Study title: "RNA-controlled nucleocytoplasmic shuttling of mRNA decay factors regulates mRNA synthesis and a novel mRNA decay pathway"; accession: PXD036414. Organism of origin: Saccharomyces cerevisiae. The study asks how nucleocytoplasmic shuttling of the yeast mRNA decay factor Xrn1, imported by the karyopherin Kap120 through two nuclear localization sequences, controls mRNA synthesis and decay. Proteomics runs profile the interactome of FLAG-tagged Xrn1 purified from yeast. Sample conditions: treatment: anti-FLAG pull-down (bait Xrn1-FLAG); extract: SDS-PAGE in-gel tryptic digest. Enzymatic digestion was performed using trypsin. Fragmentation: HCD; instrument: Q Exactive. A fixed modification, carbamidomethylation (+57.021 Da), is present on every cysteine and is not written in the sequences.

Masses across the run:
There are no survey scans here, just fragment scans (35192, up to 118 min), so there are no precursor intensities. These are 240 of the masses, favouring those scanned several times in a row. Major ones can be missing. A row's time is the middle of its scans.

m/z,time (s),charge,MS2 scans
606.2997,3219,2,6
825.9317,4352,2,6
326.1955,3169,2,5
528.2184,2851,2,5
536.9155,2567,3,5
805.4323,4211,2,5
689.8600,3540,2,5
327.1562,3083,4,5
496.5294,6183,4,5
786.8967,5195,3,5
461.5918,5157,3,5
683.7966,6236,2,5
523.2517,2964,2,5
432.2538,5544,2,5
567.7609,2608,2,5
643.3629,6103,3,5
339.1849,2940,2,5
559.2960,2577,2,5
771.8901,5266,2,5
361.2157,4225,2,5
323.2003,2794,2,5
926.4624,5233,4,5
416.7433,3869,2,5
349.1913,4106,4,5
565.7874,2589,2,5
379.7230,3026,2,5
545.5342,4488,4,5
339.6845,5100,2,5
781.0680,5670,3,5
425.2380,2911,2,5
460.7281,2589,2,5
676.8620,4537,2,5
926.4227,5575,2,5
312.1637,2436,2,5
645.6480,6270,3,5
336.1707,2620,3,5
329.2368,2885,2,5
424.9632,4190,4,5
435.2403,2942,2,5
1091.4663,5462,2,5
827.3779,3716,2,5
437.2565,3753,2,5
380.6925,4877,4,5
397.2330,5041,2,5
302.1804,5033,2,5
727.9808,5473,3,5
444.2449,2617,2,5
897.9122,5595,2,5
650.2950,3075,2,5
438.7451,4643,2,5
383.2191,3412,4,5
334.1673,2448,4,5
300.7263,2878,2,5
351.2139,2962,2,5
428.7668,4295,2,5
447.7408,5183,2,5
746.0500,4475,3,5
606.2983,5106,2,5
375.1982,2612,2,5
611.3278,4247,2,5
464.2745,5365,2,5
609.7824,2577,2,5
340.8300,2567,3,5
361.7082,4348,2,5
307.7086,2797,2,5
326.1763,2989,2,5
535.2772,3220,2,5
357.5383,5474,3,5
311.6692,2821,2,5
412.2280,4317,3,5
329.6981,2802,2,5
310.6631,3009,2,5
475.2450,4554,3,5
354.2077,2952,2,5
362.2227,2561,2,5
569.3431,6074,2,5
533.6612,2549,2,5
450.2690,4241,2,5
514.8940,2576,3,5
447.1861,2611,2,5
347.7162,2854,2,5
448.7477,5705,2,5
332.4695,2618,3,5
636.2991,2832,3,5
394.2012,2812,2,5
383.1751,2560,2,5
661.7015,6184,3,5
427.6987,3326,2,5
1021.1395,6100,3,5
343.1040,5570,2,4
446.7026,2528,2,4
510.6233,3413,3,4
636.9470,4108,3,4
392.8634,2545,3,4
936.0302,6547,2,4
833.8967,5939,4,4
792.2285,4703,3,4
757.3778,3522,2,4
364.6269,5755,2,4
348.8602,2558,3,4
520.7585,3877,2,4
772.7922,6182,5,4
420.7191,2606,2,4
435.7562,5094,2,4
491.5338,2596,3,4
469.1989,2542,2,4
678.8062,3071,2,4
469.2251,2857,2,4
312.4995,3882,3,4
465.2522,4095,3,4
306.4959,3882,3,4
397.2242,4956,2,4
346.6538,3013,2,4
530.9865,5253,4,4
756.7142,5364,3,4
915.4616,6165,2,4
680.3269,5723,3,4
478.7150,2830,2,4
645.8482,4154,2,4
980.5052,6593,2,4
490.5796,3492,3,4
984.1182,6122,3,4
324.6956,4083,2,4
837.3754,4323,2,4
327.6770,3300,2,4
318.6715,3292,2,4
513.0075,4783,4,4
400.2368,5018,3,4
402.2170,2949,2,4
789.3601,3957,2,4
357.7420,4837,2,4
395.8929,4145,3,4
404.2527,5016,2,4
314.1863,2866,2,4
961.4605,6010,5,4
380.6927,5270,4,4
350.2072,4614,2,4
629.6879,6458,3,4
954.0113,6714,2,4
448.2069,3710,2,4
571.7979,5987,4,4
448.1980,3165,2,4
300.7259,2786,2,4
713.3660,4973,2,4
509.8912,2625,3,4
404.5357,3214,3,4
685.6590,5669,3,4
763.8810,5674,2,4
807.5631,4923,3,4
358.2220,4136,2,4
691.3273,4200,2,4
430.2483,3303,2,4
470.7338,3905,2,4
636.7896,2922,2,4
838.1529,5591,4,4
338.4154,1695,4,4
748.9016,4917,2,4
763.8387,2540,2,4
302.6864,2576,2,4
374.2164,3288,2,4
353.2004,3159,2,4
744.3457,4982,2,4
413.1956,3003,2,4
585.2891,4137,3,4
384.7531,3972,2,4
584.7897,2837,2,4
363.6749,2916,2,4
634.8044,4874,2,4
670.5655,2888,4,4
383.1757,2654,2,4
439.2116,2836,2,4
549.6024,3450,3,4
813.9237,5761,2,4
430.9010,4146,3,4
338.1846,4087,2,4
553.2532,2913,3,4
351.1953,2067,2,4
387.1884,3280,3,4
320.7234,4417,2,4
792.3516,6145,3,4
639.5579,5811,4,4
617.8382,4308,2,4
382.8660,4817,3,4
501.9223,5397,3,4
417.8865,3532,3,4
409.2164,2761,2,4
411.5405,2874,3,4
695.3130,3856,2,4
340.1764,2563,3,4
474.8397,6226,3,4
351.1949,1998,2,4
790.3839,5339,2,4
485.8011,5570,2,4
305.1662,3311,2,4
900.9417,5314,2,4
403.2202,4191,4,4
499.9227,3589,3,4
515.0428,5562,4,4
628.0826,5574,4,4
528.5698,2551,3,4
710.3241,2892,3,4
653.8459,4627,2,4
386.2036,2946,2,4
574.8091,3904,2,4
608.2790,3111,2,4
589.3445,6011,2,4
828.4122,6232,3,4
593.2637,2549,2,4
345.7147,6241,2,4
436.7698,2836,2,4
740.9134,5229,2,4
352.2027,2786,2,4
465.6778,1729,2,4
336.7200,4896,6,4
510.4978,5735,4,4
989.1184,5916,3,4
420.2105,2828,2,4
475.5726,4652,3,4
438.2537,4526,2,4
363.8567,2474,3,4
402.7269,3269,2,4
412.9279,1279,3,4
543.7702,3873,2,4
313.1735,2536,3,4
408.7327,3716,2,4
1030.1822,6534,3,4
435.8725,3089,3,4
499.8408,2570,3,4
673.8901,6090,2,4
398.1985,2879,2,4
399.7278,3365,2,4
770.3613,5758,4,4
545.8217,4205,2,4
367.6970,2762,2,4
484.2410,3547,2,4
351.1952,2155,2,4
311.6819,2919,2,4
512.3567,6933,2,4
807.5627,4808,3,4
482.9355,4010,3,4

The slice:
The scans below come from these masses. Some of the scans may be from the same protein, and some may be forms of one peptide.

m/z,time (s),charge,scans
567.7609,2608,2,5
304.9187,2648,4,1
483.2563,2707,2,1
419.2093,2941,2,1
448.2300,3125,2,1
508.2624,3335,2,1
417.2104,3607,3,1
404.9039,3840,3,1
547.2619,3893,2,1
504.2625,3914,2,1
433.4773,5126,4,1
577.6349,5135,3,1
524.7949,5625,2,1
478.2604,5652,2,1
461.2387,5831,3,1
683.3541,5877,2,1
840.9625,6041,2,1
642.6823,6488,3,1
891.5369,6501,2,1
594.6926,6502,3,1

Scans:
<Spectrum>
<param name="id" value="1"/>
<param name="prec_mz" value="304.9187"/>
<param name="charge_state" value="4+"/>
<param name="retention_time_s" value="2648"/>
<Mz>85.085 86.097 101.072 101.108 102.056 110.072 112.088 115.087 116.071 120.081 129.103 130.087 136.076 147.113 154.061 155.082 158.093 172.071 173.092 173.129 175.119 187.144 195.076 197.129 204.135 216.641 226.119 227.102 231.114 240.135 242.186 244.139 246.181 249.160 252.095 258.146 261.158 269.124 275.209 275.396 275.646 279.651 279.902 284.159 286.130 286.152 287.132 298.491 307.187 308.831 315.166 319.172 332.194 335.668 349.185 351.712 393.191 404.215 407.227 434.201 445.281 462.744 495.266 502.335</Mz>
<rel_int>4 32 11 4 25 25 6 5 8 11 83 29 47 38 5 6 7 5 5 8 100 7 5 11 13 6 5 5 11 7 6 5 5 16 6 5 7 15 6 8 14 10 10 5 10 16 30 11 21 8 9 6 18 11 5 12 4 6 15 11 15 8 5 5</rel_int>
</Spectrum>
Peak labels:
y1 147.11
y2 275.21
y4 502.34
y6(2+) 351.71
b2 258.15
y1-H2O 129.10
y1-NH3 130.09
y5-H2O(2+) 307.19
y7-NH3(2+) 407.23
b2-H2O 240.14
a1 101.11
imm L/I 86.10
imm Q 101.07
imm E 102.06
Interpretation: KEEQAENLKK
Certainty: good, 85%
Runners-up: KEQEENIAKK - speculative, 15%
The evidence is split between these peptides.

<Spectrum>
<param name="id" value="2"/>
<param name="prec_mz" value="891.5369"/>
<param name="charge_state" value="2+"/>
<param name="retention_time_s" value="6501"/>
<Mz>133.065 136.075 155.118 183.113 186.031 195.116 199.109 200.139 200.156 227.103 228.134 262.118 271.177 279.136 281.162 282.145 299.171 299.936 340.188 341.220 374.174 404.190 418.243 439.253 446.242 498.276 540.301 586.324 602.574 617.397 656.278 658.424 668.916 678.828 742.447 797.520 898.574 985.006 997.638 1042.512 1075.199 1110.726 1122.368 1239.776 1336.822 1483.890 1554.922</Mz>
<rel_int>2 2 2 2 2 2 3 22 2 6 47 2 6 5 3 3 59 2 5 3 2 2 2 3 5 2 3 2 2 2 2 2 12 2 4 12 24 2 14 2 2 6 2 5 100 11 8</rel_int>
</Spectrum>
Peak labels:
y7 797.52
y8 898.57
y9 997.64
y10 1110.73
y11 1239.78
y12 1336.82
y12(2+) 668.92
y13 1483.89
y13(2+) 742.45
y14 1554.92
b2 228.13
b3 299.17
b4 446.24
b3-H2O 281.16
b3-NH3 282.15
a2 200.14
a3 271.18
a4 418.24
int TP 199.11
int PE 227.10
int PEL 340.19
int FPE 374.17
int PELV 439.25
int PELVT 540.30
Interpretation: NIAFPELVTPVIISLR
Certainty: good, 90%

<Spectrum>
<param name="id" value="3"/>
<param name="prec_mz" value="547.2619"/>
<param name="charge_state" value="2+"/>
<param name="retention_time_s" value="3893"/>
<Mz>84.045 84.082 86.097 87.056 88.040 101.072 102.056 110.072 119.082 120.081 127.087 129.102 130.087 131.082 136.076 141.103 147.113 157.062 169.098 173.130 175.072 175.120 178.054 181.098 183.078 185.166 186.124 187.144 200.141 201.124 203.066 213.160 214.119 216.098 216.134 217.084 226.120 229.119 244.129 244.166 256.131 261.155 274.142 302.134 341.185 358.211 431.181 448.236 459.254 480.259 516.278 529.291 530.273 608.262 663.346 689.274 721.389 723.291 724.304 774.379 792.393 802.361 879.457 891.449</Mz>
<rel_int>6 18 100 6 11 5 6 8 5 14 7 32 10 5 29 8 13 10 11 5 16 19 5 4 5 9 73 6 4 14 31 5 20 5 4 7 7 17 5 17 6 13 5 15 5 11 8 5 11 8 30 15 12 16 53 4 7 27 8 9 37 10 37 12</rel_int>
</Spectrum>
Peak labels:
y1 147.11
y2 261.16
y4 459.25
y5 516.28
y6 663.35
y7 792.39
y8 891.45
b2 203.07
b3 302.13
b4 431.18
y1-H2O 129.10
y1-NH3 130.09
y2-NH3 244.13
y7-H2O 774.38
a2 175.07
a3 274.14
int GPT 256.13
imm E-H2O 84.05
imm K-NH3 84.08
imm N 87.06
imm D 88.04
imm E 102.06
imm F 120.08
Interpretation: SDVEFGPTNK
Certainty: firm, 99%

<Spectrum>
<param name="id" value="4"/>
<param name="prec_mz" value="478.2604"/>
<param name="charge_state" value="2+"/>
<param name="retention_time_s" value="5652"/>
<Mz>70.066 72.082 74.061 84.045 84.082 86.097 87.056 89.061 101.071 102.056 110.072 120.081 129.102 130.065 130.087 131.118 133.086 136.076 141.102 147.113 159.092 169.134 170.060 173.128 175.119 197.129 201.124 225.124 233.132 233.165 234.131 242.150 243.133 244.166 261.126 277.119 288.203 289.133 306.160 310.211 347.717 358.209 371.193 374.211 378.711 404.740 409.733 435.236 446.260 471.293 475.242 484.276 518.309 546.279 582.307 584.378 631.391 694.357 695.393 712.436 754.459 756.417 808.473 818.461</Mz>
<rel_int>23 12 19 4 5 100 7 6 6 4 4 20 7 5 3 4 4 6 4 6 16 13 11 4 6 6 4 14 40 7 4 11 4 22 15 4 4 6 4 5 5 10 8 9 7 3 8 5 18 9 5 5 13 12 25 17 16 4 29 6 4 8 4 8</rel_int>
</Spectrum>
Peak labels:
y1 175.12
y2 288.20
y3 435.24
y4 582.31
y5 695.39
y6 808.47
y6(2+) 404.74
b2 261.13
b3 374.21
y4-CH4SO 518.31
y5-CH4SO 631.39
b2-CH4SO 197.13
b3-CH4SO 310.21
a2 233.13
prec-CH4SO(2+) 446.26
imm L/I 86.10
imm F 120.08
Interpretation: M[+15.9949]LLFM[+15.9949]IR
Certainty: firm, 99%

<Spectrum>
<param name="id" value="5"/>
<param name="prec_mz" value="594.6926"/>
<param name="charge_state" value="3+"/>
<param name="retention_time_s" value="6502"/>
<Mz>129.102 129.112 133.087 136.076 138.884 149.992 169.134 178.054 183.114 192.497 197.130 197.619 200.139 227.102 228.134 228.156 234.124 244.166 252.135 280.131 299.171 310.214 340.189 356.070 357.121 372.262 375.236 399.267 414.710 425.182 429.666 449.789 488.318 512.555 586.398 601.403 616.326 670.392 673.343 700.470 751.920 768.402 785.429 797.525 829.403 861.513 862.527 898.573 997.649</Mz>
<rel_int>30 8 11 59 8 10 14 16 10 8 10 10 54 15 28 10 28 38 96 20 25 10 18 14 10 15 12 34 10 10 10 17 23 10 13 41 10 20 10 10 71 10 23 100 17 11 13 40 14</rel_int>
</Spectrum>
Same neutral mass as scan 2, at another charge and at about the same time. The peaks in common include scan 2's b2, b3, y7, y8 and y9.
Peak labels:
y3 375.24
y4 488.32
y5 601.40
y6 700.47
y7 797.53
y7(2+) 399.27
y8 898.57
y8(2+) 449.79
y9 997.65
b2 228.13
b3 299.17
a2 200.14
int PVI 310.21
int PEL 340.19
imm R 129.11
Interpretation: NIAFPELVTPVIISLR
Certainty: firm, 99%

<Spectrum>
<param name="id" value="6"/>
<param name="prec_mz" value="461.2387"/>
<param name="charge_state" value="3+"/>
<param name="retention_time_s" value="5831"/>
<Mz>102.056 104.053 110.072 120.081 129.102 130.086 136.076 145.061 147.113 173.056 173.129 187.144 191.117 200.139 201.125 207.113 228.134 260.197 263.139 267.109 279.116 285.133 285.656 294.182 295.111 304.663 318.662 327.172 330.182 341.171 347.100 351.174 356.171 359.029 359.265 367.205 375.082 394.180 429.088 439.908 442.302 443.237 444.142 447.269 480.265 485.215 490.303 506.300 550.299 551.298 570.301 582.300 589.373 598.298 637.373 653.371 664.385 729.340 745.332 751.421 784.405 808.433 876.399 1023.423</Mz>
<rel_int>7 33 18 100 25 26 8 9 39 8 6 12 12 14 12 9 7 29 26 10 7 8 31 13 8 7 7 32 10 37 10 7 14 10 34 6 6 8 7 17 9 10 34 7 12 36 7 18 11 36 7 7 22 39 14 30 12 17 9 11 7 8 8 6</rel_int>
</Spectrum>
Peak labels:
y1 147.11
y2 260.20
y3 359.27
y4 506.30
y5 653.37
y6 784.41
y9(2+) 582.30
b3 356.17
b4 485.22
b5 598.30
b6 729.34
b7 876.40
y1-H2O 129.10
y1-NH3 130.09
y4-CH4SO 442.30
y5-CH4SO 589.37
y9-CH4SO(2+) 550.30
a2 191.12
a5 570.30
prec-CH4SO(3+) 439.91
int HE 267.11
int MF 279.12
int FH 285.13
int FM[+15.9949] 295.11
int FM[+15.9949]V 394.18
imm E 102.06
imm M 104.05
imm H 110.07
imm F 120.08
Interpretation: AFHELMFM[+15.9949]VLK
Certainty: good, 90%
Runners-up: AFHELM[+15.9949]FMVLK - speculative, 10%
Positional isomers that this scan does not fully resolve.

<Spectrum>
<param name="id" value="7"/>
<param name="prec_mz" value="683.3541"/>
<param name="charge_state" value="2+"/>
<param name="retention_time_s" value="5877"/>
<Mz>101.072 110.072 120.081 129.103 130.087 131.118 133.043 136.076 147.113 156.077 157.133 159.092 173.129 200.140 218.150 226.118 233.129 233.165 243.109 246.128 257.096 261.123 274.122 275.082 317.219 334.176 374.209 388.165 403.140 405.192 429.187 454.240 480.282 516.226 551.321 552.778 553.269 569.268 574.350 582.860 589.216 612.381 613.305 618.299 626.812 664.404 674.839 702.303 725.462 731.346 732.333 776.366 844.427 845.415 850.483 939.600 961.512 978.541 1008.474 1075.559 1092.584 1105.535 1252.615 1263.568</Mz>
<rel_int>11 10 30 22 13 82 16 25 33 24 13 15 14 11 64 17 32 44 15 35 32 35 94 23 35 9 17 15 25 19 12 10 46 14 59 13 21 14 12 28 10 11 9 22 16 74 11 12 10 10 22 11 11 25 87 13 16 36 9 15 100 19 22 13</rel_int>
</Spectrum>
Peak labels:
y1 147.11
y2 218.15
y3 317.22
y4 480.28
y5 551.32
y6 664.40
y7 850.48
y8 978.54
y9 1092.58
y10 1252.62
y10(2+) 626.81
b2 274.12
b3 388.17
b4 516.23
b5 702.30
y1-H2O 129.10
y1-NH3 130.09
y2-H2O 200.14
y8-NH3 961.51
y9-NH3 1075.56
y10-NH3(2+) 618.30
a2 246.13
prec-NH3(2+) 674.84
int NQ 243.11
int CN 275.08
int AYV 334.18
int CNQ 403.14
int NQW 429.19
int CNQW 589.22
imm Q 101.07
imm C(cam) 133.04
imm Y 136.08
imm W 159.09
Interpretation: ICNQWLAYVAK
Certainty: firm, 99%

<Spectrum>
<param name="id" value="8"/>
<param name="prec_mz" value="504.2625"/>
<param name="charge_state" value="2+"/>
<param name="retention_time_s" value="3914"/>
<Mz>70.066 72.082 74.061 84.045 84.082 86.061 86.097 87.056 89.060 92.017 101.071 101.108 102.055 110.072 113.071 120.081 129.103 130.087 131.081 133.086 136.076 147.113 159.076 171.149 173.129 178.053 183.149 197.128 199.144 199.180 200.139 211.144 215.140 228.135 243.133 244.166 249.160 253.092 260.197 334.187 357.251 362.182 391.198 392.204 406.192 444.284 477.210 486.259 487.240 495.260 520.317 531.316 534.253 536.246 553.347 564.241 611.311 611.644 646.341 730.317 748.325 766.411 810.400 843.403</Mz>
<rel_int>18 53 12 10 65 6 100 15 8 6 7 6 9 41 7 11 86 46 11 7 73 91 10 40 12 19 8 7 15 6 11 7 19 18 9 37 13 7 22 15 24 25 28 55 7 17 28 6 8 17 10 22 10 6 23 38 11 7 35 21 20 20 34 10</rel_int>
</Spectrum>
Peak labels:
y1 147.11
y2 260.20
y4 444.28
y5 531.32
y6 646.34
y7(2+) 392.20
b3 362.18
b4 477.21
b5 564.24
b7 748.33
y1-H2O 129.10
y1-NH3 130.09
b7-H2O 730.32
b8-H2O 843.40
a1 84.05
a2 197.13
a3 334.19
a5 536.25
prec-H2O(2+) 495.26
int HD 253.09
imm P 70.07
imm K-NH3 84.08
imm L/I 86.10
imm Q 101.07
imm K 101.11
imm H 110.07
Interpretation: [-17.0265]-QLHDSPSLK
Certainty: firm, 99%

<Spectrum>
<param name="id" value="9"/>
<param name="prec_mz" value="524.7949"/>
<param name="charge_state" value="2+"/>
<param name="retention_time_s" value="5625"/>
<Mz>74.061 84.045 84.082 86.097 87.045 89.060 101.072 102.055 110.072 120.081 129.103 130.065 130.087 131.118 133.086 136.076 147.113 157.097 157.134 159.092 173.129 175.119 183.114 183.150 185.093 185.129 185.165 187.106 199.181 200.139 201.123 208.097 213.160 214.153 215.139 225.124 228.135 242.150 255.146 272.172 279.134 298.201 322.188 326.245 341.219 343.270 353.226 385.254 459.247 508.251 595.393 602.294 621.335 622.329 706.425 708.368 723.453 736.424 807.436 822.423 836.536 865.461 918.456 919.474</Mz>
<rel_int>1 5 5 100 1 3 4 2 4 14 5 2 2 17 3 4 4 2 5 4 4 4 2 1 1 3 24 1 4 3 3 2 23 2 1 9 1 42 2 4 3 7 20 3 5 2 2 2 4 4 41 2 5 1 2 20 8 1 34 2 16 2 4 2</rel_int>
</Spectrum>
Peak labels:
y1 175.12
y2 322.19
y4 508.25
y5 621.34
y6 708.37
y7 807.44
b2 242.15
b3 341.22
y8-H2O(2+) 459.25
b2-NH3 225.12
a2 214.15
int LA-CO 157.13
int SL-CO 173.13
int SL-H2O 183.11
int LA 185.13
int VS 187.11
int QV-CO 200.14
int SL 201.12
int QV 228.14
imm Q-NH3 84.05
imm L/I 86.10
imm Q 101.07
imm F 120.08
Interpretation: LQVSLADFR
Certainty: firm, 99%

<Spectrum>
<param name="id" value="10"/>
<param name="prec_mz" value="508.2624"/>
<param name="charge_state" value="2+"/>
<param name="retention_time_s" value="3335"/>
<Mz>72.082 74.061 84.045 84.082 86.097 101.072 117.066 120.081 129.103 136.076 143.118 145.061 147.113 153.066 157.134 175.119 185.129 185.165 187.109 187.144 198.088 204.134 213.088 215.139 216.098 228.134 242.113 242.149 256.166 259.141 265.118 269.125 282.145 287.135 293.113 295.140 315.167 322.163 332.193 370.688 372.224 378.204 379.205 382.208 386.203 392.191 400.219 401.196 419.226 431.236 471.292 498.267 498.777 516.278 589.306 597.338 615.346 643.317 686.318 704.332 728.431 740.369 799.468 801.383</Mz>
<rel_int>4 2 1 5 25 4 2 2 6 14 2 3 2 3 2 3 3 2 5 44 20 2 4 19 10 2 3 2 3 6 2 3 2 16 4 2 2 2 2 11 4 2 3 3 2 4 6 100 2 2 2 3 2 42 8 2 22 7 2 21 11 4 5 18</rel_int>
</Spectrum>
Peak labels:
y1 175.12
y6 589.31
y7 704.33
y8 801.38
y8(2+) 401.20
b2 215.14
y7-H2O 686.32
y8-H2O(2+) 392.19
a1 74.06
a2 187.14
int VS 187.11
int PN[+0.9840] 213.09
imm V 72.08
imm L/I 86.10
Interpretation: TLPN[+0.9840]GGNVSR
Certainty: tentative, 45%
Runners-up: none of these - tentative, 55%

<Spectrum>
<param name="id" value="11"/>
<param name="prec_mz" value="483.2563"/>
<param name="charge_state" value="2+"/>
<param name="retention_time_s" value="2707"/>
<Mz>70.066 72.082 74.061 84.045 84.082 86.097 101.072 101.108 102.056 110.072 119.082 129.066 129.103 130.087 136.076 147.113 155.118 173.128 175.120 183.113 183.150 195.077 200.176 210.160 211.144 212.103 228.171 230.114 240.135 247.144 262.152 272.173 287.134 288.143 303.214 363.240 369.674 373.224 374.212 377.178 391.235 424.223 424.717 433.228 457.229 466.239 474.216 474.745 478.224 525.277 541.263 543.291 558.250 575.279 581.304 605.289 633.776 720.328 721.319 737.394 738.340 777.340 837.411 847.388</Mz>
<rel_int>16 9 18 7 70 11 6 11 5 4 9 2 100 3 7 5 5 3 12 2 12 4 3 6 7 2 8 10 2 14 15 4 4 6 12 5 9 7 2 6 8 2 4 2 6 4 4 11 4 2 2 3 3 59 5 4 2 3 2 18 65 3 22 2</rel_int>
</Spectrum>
Peak labels:
y1 175.12
y2 262.15
y4 478.22
y5 575.28
y5(2+) 288.14
y6 738.34
y6(2+) 369.67
y7 837.41
b2 228.17
b3 391.24
y5-NH3 558.25
y6-H2O 720.33
y6-NH3 721.32
b2-H2O 210.16
b2-NH3 211.14
b3-H2O 373.22
b3-NH3 374.21
a1 101.11
a2 200.18
a3 363.24
prec-NH3(2+) 474.75
imm P 70.07
imm V 72.08
imm E-H2O 84.05
imm K-NH3 84.08
imm E 102.06
imm Y 136.08
Interpretation: KVYPSESR
Certainty: firm, 99%
Further peaks fit a co-eluting peptide: RPSTTQGDEVSDR, charge 3, m/z 483.23; its peaks: y3 377.18, b5 543.29, y5 605.29, y7 777.34

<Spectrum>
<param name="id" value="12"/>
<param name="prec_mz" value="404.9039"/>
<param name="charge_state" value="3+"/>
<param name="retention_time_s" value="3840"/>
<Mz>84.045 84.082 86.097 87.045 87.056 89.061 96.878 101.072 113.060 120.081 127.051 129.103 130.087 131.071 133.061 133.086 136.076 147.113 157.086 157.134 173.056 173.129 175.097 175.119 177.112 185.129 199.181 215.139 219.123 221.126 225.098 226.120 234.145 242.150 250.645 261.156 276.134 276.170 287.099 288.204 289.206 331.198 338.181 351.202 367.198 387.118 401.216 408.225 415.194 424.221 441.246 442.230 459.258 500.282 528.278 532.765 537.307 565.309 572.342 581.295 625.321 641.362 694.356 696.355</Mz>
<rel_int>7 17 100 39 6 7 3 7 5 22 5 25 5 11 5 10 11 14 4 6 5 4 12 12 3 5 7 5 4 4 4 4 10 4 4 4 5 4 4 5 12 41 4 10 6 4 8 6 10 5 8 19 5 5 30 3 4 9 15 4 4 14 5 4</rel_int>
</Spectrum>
Peak labels:
y1 147.11
y2 234.15
y3 331.20
y4 459.26
y5 572.34
b4 415.19
b5 528.28
b6 641.36
y1-H2O 129.10
y1-NH3 130.09
y4-H2O 441.25
y4-NH3 442.23
y4-H2O(2+) 221.13
b2-NH3 226.12
a1 87.06
a5 500.28
int GD 173.06
int IQ 242.15
imm Q-NH3 84.05
imm K-NH3 84.08
imm L/I 86.10
imm Q 101.07
Interpretation: NKGDILIQPSK
Certainty: firm, 99%

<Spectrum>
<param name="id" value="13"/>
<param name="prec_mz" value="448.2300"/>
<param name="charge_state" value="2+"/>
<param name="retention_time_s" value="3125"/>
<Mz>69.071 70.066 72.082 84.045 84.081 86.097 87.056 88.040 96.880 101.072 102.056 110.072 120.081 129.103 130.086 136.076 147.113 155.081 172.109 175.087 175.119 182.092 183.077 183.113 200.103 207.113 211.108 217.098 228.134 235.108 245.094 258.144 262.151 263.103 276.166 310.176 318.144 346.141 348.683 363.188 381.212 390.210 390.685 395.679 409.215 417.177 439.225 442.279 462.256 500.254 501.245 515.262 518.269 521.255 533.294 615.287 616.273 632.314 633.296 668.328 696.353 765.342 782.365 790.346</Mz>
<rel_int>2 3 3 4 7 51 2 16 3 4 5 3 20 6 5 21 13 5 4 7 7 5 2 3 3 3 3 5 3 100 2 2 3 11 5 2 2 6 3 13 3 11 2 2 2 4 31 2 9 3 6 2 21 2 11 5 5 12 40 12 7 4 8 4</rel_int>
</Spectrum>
Peak labels:
y1 147.11
y2 310.18
y3 381.21
y6 668.33
y7 782.37
b2 228.13
y1-H2O 129.10
y1-NH3 130.09
y7-NH3 765.34
b2-NH3 211.11
prec-H2O(2+) 439.23
imm E-H2O 84.05
imm K-NH3 84.08
imm L/I 86.10
imm N 87.06
imm E 102.06
imm Y 136.08
Interpretation: INSAEAYK
Certainty: good, 85%
Runners-up: none of these - speculative, 15%

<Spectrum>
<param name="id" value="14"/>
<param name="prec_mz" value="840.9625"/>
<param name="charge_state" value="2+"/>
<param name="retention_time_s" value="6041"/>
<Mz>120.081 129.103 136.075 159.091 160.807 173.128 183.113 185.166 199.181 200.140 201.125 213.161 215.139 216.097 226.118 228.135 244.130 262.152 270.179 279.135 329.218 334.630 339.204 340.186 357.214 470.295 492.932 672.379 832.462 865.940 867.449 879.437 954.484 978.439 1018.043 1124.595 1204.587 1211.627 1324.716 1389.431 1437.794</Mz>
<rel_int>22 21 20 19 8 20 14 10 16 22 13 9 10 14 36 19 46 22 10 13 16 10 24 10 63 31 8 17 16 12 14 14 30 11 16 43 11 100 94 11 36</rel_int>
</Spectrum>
Peak labels:
y2 262.15
y7 867.45
y8 954.48
y10 1124.60
y11 1211.63
y12 1324.72
y13 1437.79
b2 244.13
b3 357.21
b4 470.30
b2-H2O 226.12
b3-H2O 339.20
b3-NH3 340.19
a3 329.22
prec-NH3(2+) 832.46
int IS-CO 173.13
int IS-H2O 183.11
int IS 201.13
imm Y 136.08
Interpretation: DKIISGLSSYILESR
Certainty: firm, 99%

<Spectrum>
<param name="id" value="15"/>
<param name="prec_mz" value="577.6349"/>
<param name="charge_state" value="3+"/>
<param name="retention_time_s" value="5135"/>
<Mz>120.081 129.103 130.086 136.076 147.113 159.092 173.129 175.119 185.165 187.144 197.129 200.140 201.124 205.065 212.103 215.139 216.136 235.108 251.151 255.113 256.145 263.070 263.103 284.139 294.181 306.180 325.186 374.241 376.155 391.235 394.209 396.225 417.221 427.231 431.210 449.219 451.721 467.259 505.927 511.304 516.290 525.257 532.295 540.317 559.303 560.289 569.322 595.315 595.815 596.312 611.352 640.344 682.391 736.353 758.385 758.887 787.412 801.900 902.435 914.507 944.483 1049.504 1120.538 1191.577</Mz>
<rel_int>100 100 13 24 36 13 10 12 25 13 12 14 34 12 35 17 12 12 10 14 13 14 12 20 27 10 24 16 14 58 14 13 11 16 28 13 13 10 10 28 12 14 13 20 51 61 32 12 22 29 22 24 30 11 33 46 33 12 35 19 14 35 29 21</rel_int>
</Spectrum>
Peak labels:
y1 147.11
y3 374.24
y4 511.30
y5 640.34
y6 787.41
y6(2+) 394.21
y7 902.44
y7(2+) 451.72
y8 1049.50
y8(2+) 525.26
y9 1120.54
y10 1191.58
y13(2+) 758.39
y13(3+) 505.93
y14(2+) 801.90
b2 216.14
b4 427.23
b5 540.32
b6 611.35
b6(2+) 306.18
b7 682.39
b9 944.48
b13(2+) 736.35
y1-H2O 129.10
y1-NH3 130.09
int PNL 325.19
int PNLA 396.23
int PNLAA 467.26
imm F 120.08
y13(2+)+i 758.89
Interpretation: KSPNLAAFDFEHNIK
Certainty: firm, 99%

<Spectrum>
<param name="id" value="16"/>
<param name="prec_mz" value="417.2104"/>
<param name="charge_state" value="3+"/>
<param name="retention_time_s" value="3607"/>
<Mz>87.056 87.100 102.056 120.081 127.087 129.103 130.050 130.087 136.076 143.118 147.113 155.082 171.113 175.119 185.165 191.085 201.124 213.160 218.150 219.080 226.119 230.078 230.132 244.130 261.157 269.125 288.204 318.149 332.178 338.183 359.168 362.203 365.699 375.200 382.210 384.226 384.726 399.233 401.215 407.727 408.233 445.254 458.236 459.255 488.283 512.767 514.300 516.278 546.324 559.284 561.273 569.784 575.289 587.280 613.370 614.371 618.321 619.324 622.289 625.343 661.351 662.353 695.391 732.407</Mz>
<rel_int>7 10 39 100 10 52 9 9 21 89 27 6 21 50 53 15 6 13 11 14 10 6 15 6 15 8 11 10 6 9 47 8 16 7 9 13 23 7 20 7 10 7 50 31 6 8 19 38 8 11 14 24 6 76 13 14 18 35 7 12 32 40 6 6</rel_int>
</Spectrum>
Compared with scan 3, this peptide measures about 156.10 Da heavier. Recurring here: scan 3's y1, y2, y4 and y5. Moved by the same mass: scan 3's b2 to 359.17 (b3 here), b3 to 458.24 (b4 here), b4 to 587.28 (b5 here).
Peak labels:
y1 147.11
y2 261.16
y3 362.20
y4 459.26
y4(2+) 230.13
y5 516.28
y6(2+) 332.18
b3 359.17
b4 458.24
b5 587.28
y1-H2O 129.10
y1-NH3 130.09
y2-NH3 244.13
a5 559.28
imm N 87.06
imm E 102.06
imm F 120.08
Interpretation: RSDVEFGPTNK
Certainty: firm, 99%

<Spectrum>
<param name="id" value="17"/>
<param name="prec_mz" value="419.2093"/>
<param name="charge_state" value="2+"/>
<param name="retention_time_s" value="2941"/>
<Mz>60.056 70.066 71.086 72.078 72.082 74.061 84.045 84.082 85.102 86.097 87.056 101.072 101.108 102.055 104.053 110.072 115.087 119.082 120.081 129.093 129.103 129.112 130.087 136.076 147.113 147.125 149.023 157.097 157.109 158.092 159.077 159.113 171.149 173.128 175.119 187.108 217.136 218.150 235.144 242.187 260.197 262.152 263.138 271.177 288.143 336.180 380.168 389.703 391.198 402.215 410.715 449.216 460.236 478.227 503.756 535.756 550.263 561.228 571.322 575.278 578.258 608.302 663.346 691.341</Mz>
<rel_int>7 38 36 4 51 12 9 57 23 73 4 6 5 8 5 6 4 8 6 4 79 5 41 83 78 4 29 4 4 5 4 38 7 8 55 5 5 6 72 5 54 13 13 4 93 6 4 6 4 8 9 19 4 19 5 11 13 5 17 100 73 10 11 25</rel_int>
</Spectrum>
Against scan 11, this peptide measures about 128.09 Da lighter. Recurring here: scan 11's y1, y2, y4, y5 and y5(2+). Moved by the same mass: that scan's b3 to 263.14 (b2 here).
Peak labels:
y1 175.12
y2 262.15
y3 391.20
y4 478.23
y5 575.28
y5(2+) 288.14
b2 263.14
y1-H2O 157.11
y1-NH3 158.09
a2 235.14
imm P 70.07
imm V 72.08
imm E-H2O 84.05
imm E 102.06
imm R 129.11
imm Y 136.08
Interpretation: VYPSESR
Certainty: firm, 98%

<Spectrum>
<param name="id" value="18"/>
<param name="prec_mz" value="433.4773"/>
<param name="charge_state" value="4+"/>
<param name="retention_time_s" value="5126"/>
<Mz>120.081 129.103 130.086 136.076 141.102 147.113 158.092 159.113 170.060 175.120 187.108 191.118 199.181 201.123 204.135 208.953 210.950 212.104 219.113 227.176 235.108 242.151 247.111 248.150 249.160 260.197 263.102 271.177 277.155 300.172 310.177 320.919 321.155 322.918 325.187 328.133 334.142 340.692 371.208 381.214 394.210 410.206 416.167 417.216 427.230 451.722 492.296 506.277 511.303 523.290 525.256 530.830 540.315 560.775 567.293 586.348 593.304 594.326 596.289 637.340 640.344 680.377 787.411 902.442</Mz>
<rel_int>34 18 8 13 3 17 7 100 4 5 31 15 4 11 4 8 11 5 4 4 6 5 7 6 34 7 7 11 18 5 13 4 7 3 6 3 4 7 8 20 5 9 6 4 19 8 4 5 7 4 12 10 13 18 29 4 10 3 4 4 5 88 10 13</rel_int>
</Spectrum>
Same neutral mass as scan 15, at another charge and at about the same time. Shared peaks include scan 15's y1, y4, y5, y6, y6(2+), y7, y7(2+) and y8(2+).
Peak labels:
y1 147.11
y2 260.20
y4 511.30
y5 640.34
y6 787.41
y6(2+) 394.21
y7 902.44
y7(2+) 451.72
y8(2+) 525.26
y9(2+) 560.78
y10(2+) 596.29
b4 427.23
b5 540.32
y1-H2O 129.10
y1-NH3 130.09
b4-NH3 410.21
b5-NH3 523.29
b6-NH3 594.33
int PNL 325.19
int AFD 334.14
imm F 120.08
Interpretation: KSPNLAAFDFEHNIK
Certainty: firm, 99%

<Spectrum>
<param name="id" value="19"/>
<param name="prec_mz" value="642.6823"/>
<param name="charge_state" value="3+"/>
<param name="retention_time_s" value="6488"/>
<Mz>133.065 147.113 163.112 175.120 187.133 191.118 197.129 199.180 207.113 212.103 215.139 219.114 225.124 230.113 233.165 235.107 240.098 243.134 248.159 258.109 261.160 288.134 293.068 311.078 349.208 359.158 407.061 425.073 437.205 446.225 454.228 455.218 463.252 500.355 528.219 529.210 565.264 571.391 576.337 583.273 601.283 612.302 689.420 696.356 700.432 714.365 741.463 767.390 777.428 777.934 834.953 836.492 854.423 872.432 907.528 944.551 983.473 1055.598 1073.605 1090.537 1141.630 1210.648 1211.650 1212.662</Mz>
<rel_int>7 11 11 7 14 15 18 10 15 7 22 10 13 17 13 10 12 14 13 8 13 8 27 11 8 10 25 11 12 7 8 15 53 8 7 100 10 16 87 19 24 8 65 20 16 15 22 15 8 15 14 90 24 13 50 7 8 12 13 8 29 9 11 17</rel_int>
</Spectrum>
Peak labels:
y1 147.11
y2 248.16
y3 349.21
y4 463.25
y5 576.34
y6 689.42
y7 836.49
y8 907.53
y10 1141.63
y11 1212.66
y14(2+) 777.93
b2 243.13
b5 601.28
b6 714.37
b8 872.43
b10 1090.54
y4-NH3 446.23
b2-H2O 225.12
b4-H2O 455.22
b5-H2O 583.27
b6-H2O 696.36
b7-H2O 767.39
b8-H2O 854.42
a2 215.14
int FA-CO 191.12
int SF-CO 207.11
int TQ-H2O 212.10
int FA 219.11
int TQ 230.11
int FL-CO 233.17
int SF 235.11
int FL 261.16
int ETQ 359.16
Interpretation: ELETQIASFAFLINTTK
Certainty: firm, 99%

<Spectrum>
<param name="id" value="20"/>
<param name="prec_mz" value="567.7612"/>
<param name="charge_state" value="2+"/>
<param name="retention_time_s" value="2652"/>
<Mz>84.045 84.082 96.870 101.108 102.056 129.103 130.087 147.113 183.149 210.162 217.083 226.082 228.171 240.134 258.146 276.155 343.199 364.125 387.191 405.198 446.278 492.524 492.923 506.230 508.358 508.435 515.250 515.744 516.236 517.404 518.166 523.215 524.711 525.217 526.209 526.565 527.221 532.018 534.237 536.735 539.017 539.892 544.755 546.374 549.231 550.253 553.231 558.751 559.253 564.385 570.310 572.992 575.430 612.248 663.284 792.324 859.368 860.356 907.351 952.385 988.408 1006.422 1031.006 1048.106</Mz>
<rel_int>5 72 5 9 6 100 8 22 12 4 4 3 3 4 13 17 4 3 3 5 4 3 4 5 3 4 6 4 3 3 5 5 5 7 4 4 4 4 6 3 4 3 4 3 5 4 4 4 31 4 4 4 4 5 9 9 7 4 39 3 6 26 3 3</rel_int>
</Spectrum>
Peak labels:
y1 147.11
y2 276.16
y3 405.20
y4 534.24
y5 663.28
y6 792.32
y7 907.35
y8 1006.42
b2 228.17
b3 343.20
b7 859.37
b8 988.41
y1-H2O 129.10
y1-NH3 130.09
y2-H2O 258.15
y3-H2O 387.19
y4-H2O 516.24
b2-H2O 210.16
a1 101.11
prec-H2O(2+) 558.75
prec-NH3(2+) 559.25
imm E-H2O 84.05
imm K-NH3 84.08
imm E 102.06
Interpretation: KVDEEEEEK
Certainty: firm, 99%

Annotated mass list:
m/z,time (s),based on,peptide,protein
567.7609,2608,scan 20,KVDEEEEEK,NOP7
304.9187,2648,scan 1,KEEQAENLKK,NOP7
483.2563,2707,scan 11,KVYPSESR,RPA135
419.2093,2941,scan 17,VYPSESR,RPA135
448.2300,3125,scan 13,INSAEAYK,NOC2
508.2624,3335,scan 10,TLPN[+0.9840]GGNVSR (only a guess),"NOC2, if the peptide is right"
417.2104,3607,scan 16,RSDVEFGPTNK,NOC2
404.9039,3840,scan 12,NKGDILIQPSK,NOP7
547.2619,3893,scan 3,SDVEFGPTNK,NOC2
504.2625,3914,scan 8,[-17.0265]-QLHDSPSLK,NOC2
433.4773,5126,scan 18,KSPNLAAFDFEHNIK,NOC2
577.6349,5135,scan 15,KSPNLAAFDFEHNIK,NOC2
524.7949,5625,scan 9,LQVSLADFR,NOP7
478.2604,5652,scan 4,M[+15.9949]LLFM[+15.9949]IR,RPA135
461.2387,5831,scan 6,AFHELMFM[+15.9949]VLK (site uncertain),NOC2
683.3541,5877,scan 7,ICNQWLAYVAK,NOP7
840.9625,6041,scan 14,DKIISGLSSYILESR,NOP7
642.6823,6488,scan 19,ELETQIASFAFLINTTK,NOC2
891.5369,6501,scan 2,NIAFPELVTPVIISLR,NOC2
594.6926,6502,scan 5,NIAFPELVTPVIISLR,NOC2

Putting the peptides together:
- Scans 1, 7, 9, 12, 14 and 20: 6 peptides of Pescadillo homolog (NOP7, P53261). These scans cover residues 25-33, 162-172, 253-267, 341-351, 544-552 and 577-586 of its 605 residues.
- Scans 2, 3, 5, 6, 8, 13, 15, 16, 18 and 19: 8 peptides of Nucleolar complex protein 2 (NOC2, P39744). These scans cover residues 189-197, 230-240, 331-347, 427-434, 534-548, 581-596 and 629-639 of its 710 residues. Scan 10 may belong here too.
- Scans 4, 11 and 17: 3 peptides of DNA-directed RNA polymerase I subunit RPA135 (RPA135, P22138). These scans cover residues 120-127 and 373-379 of its 1203 residues.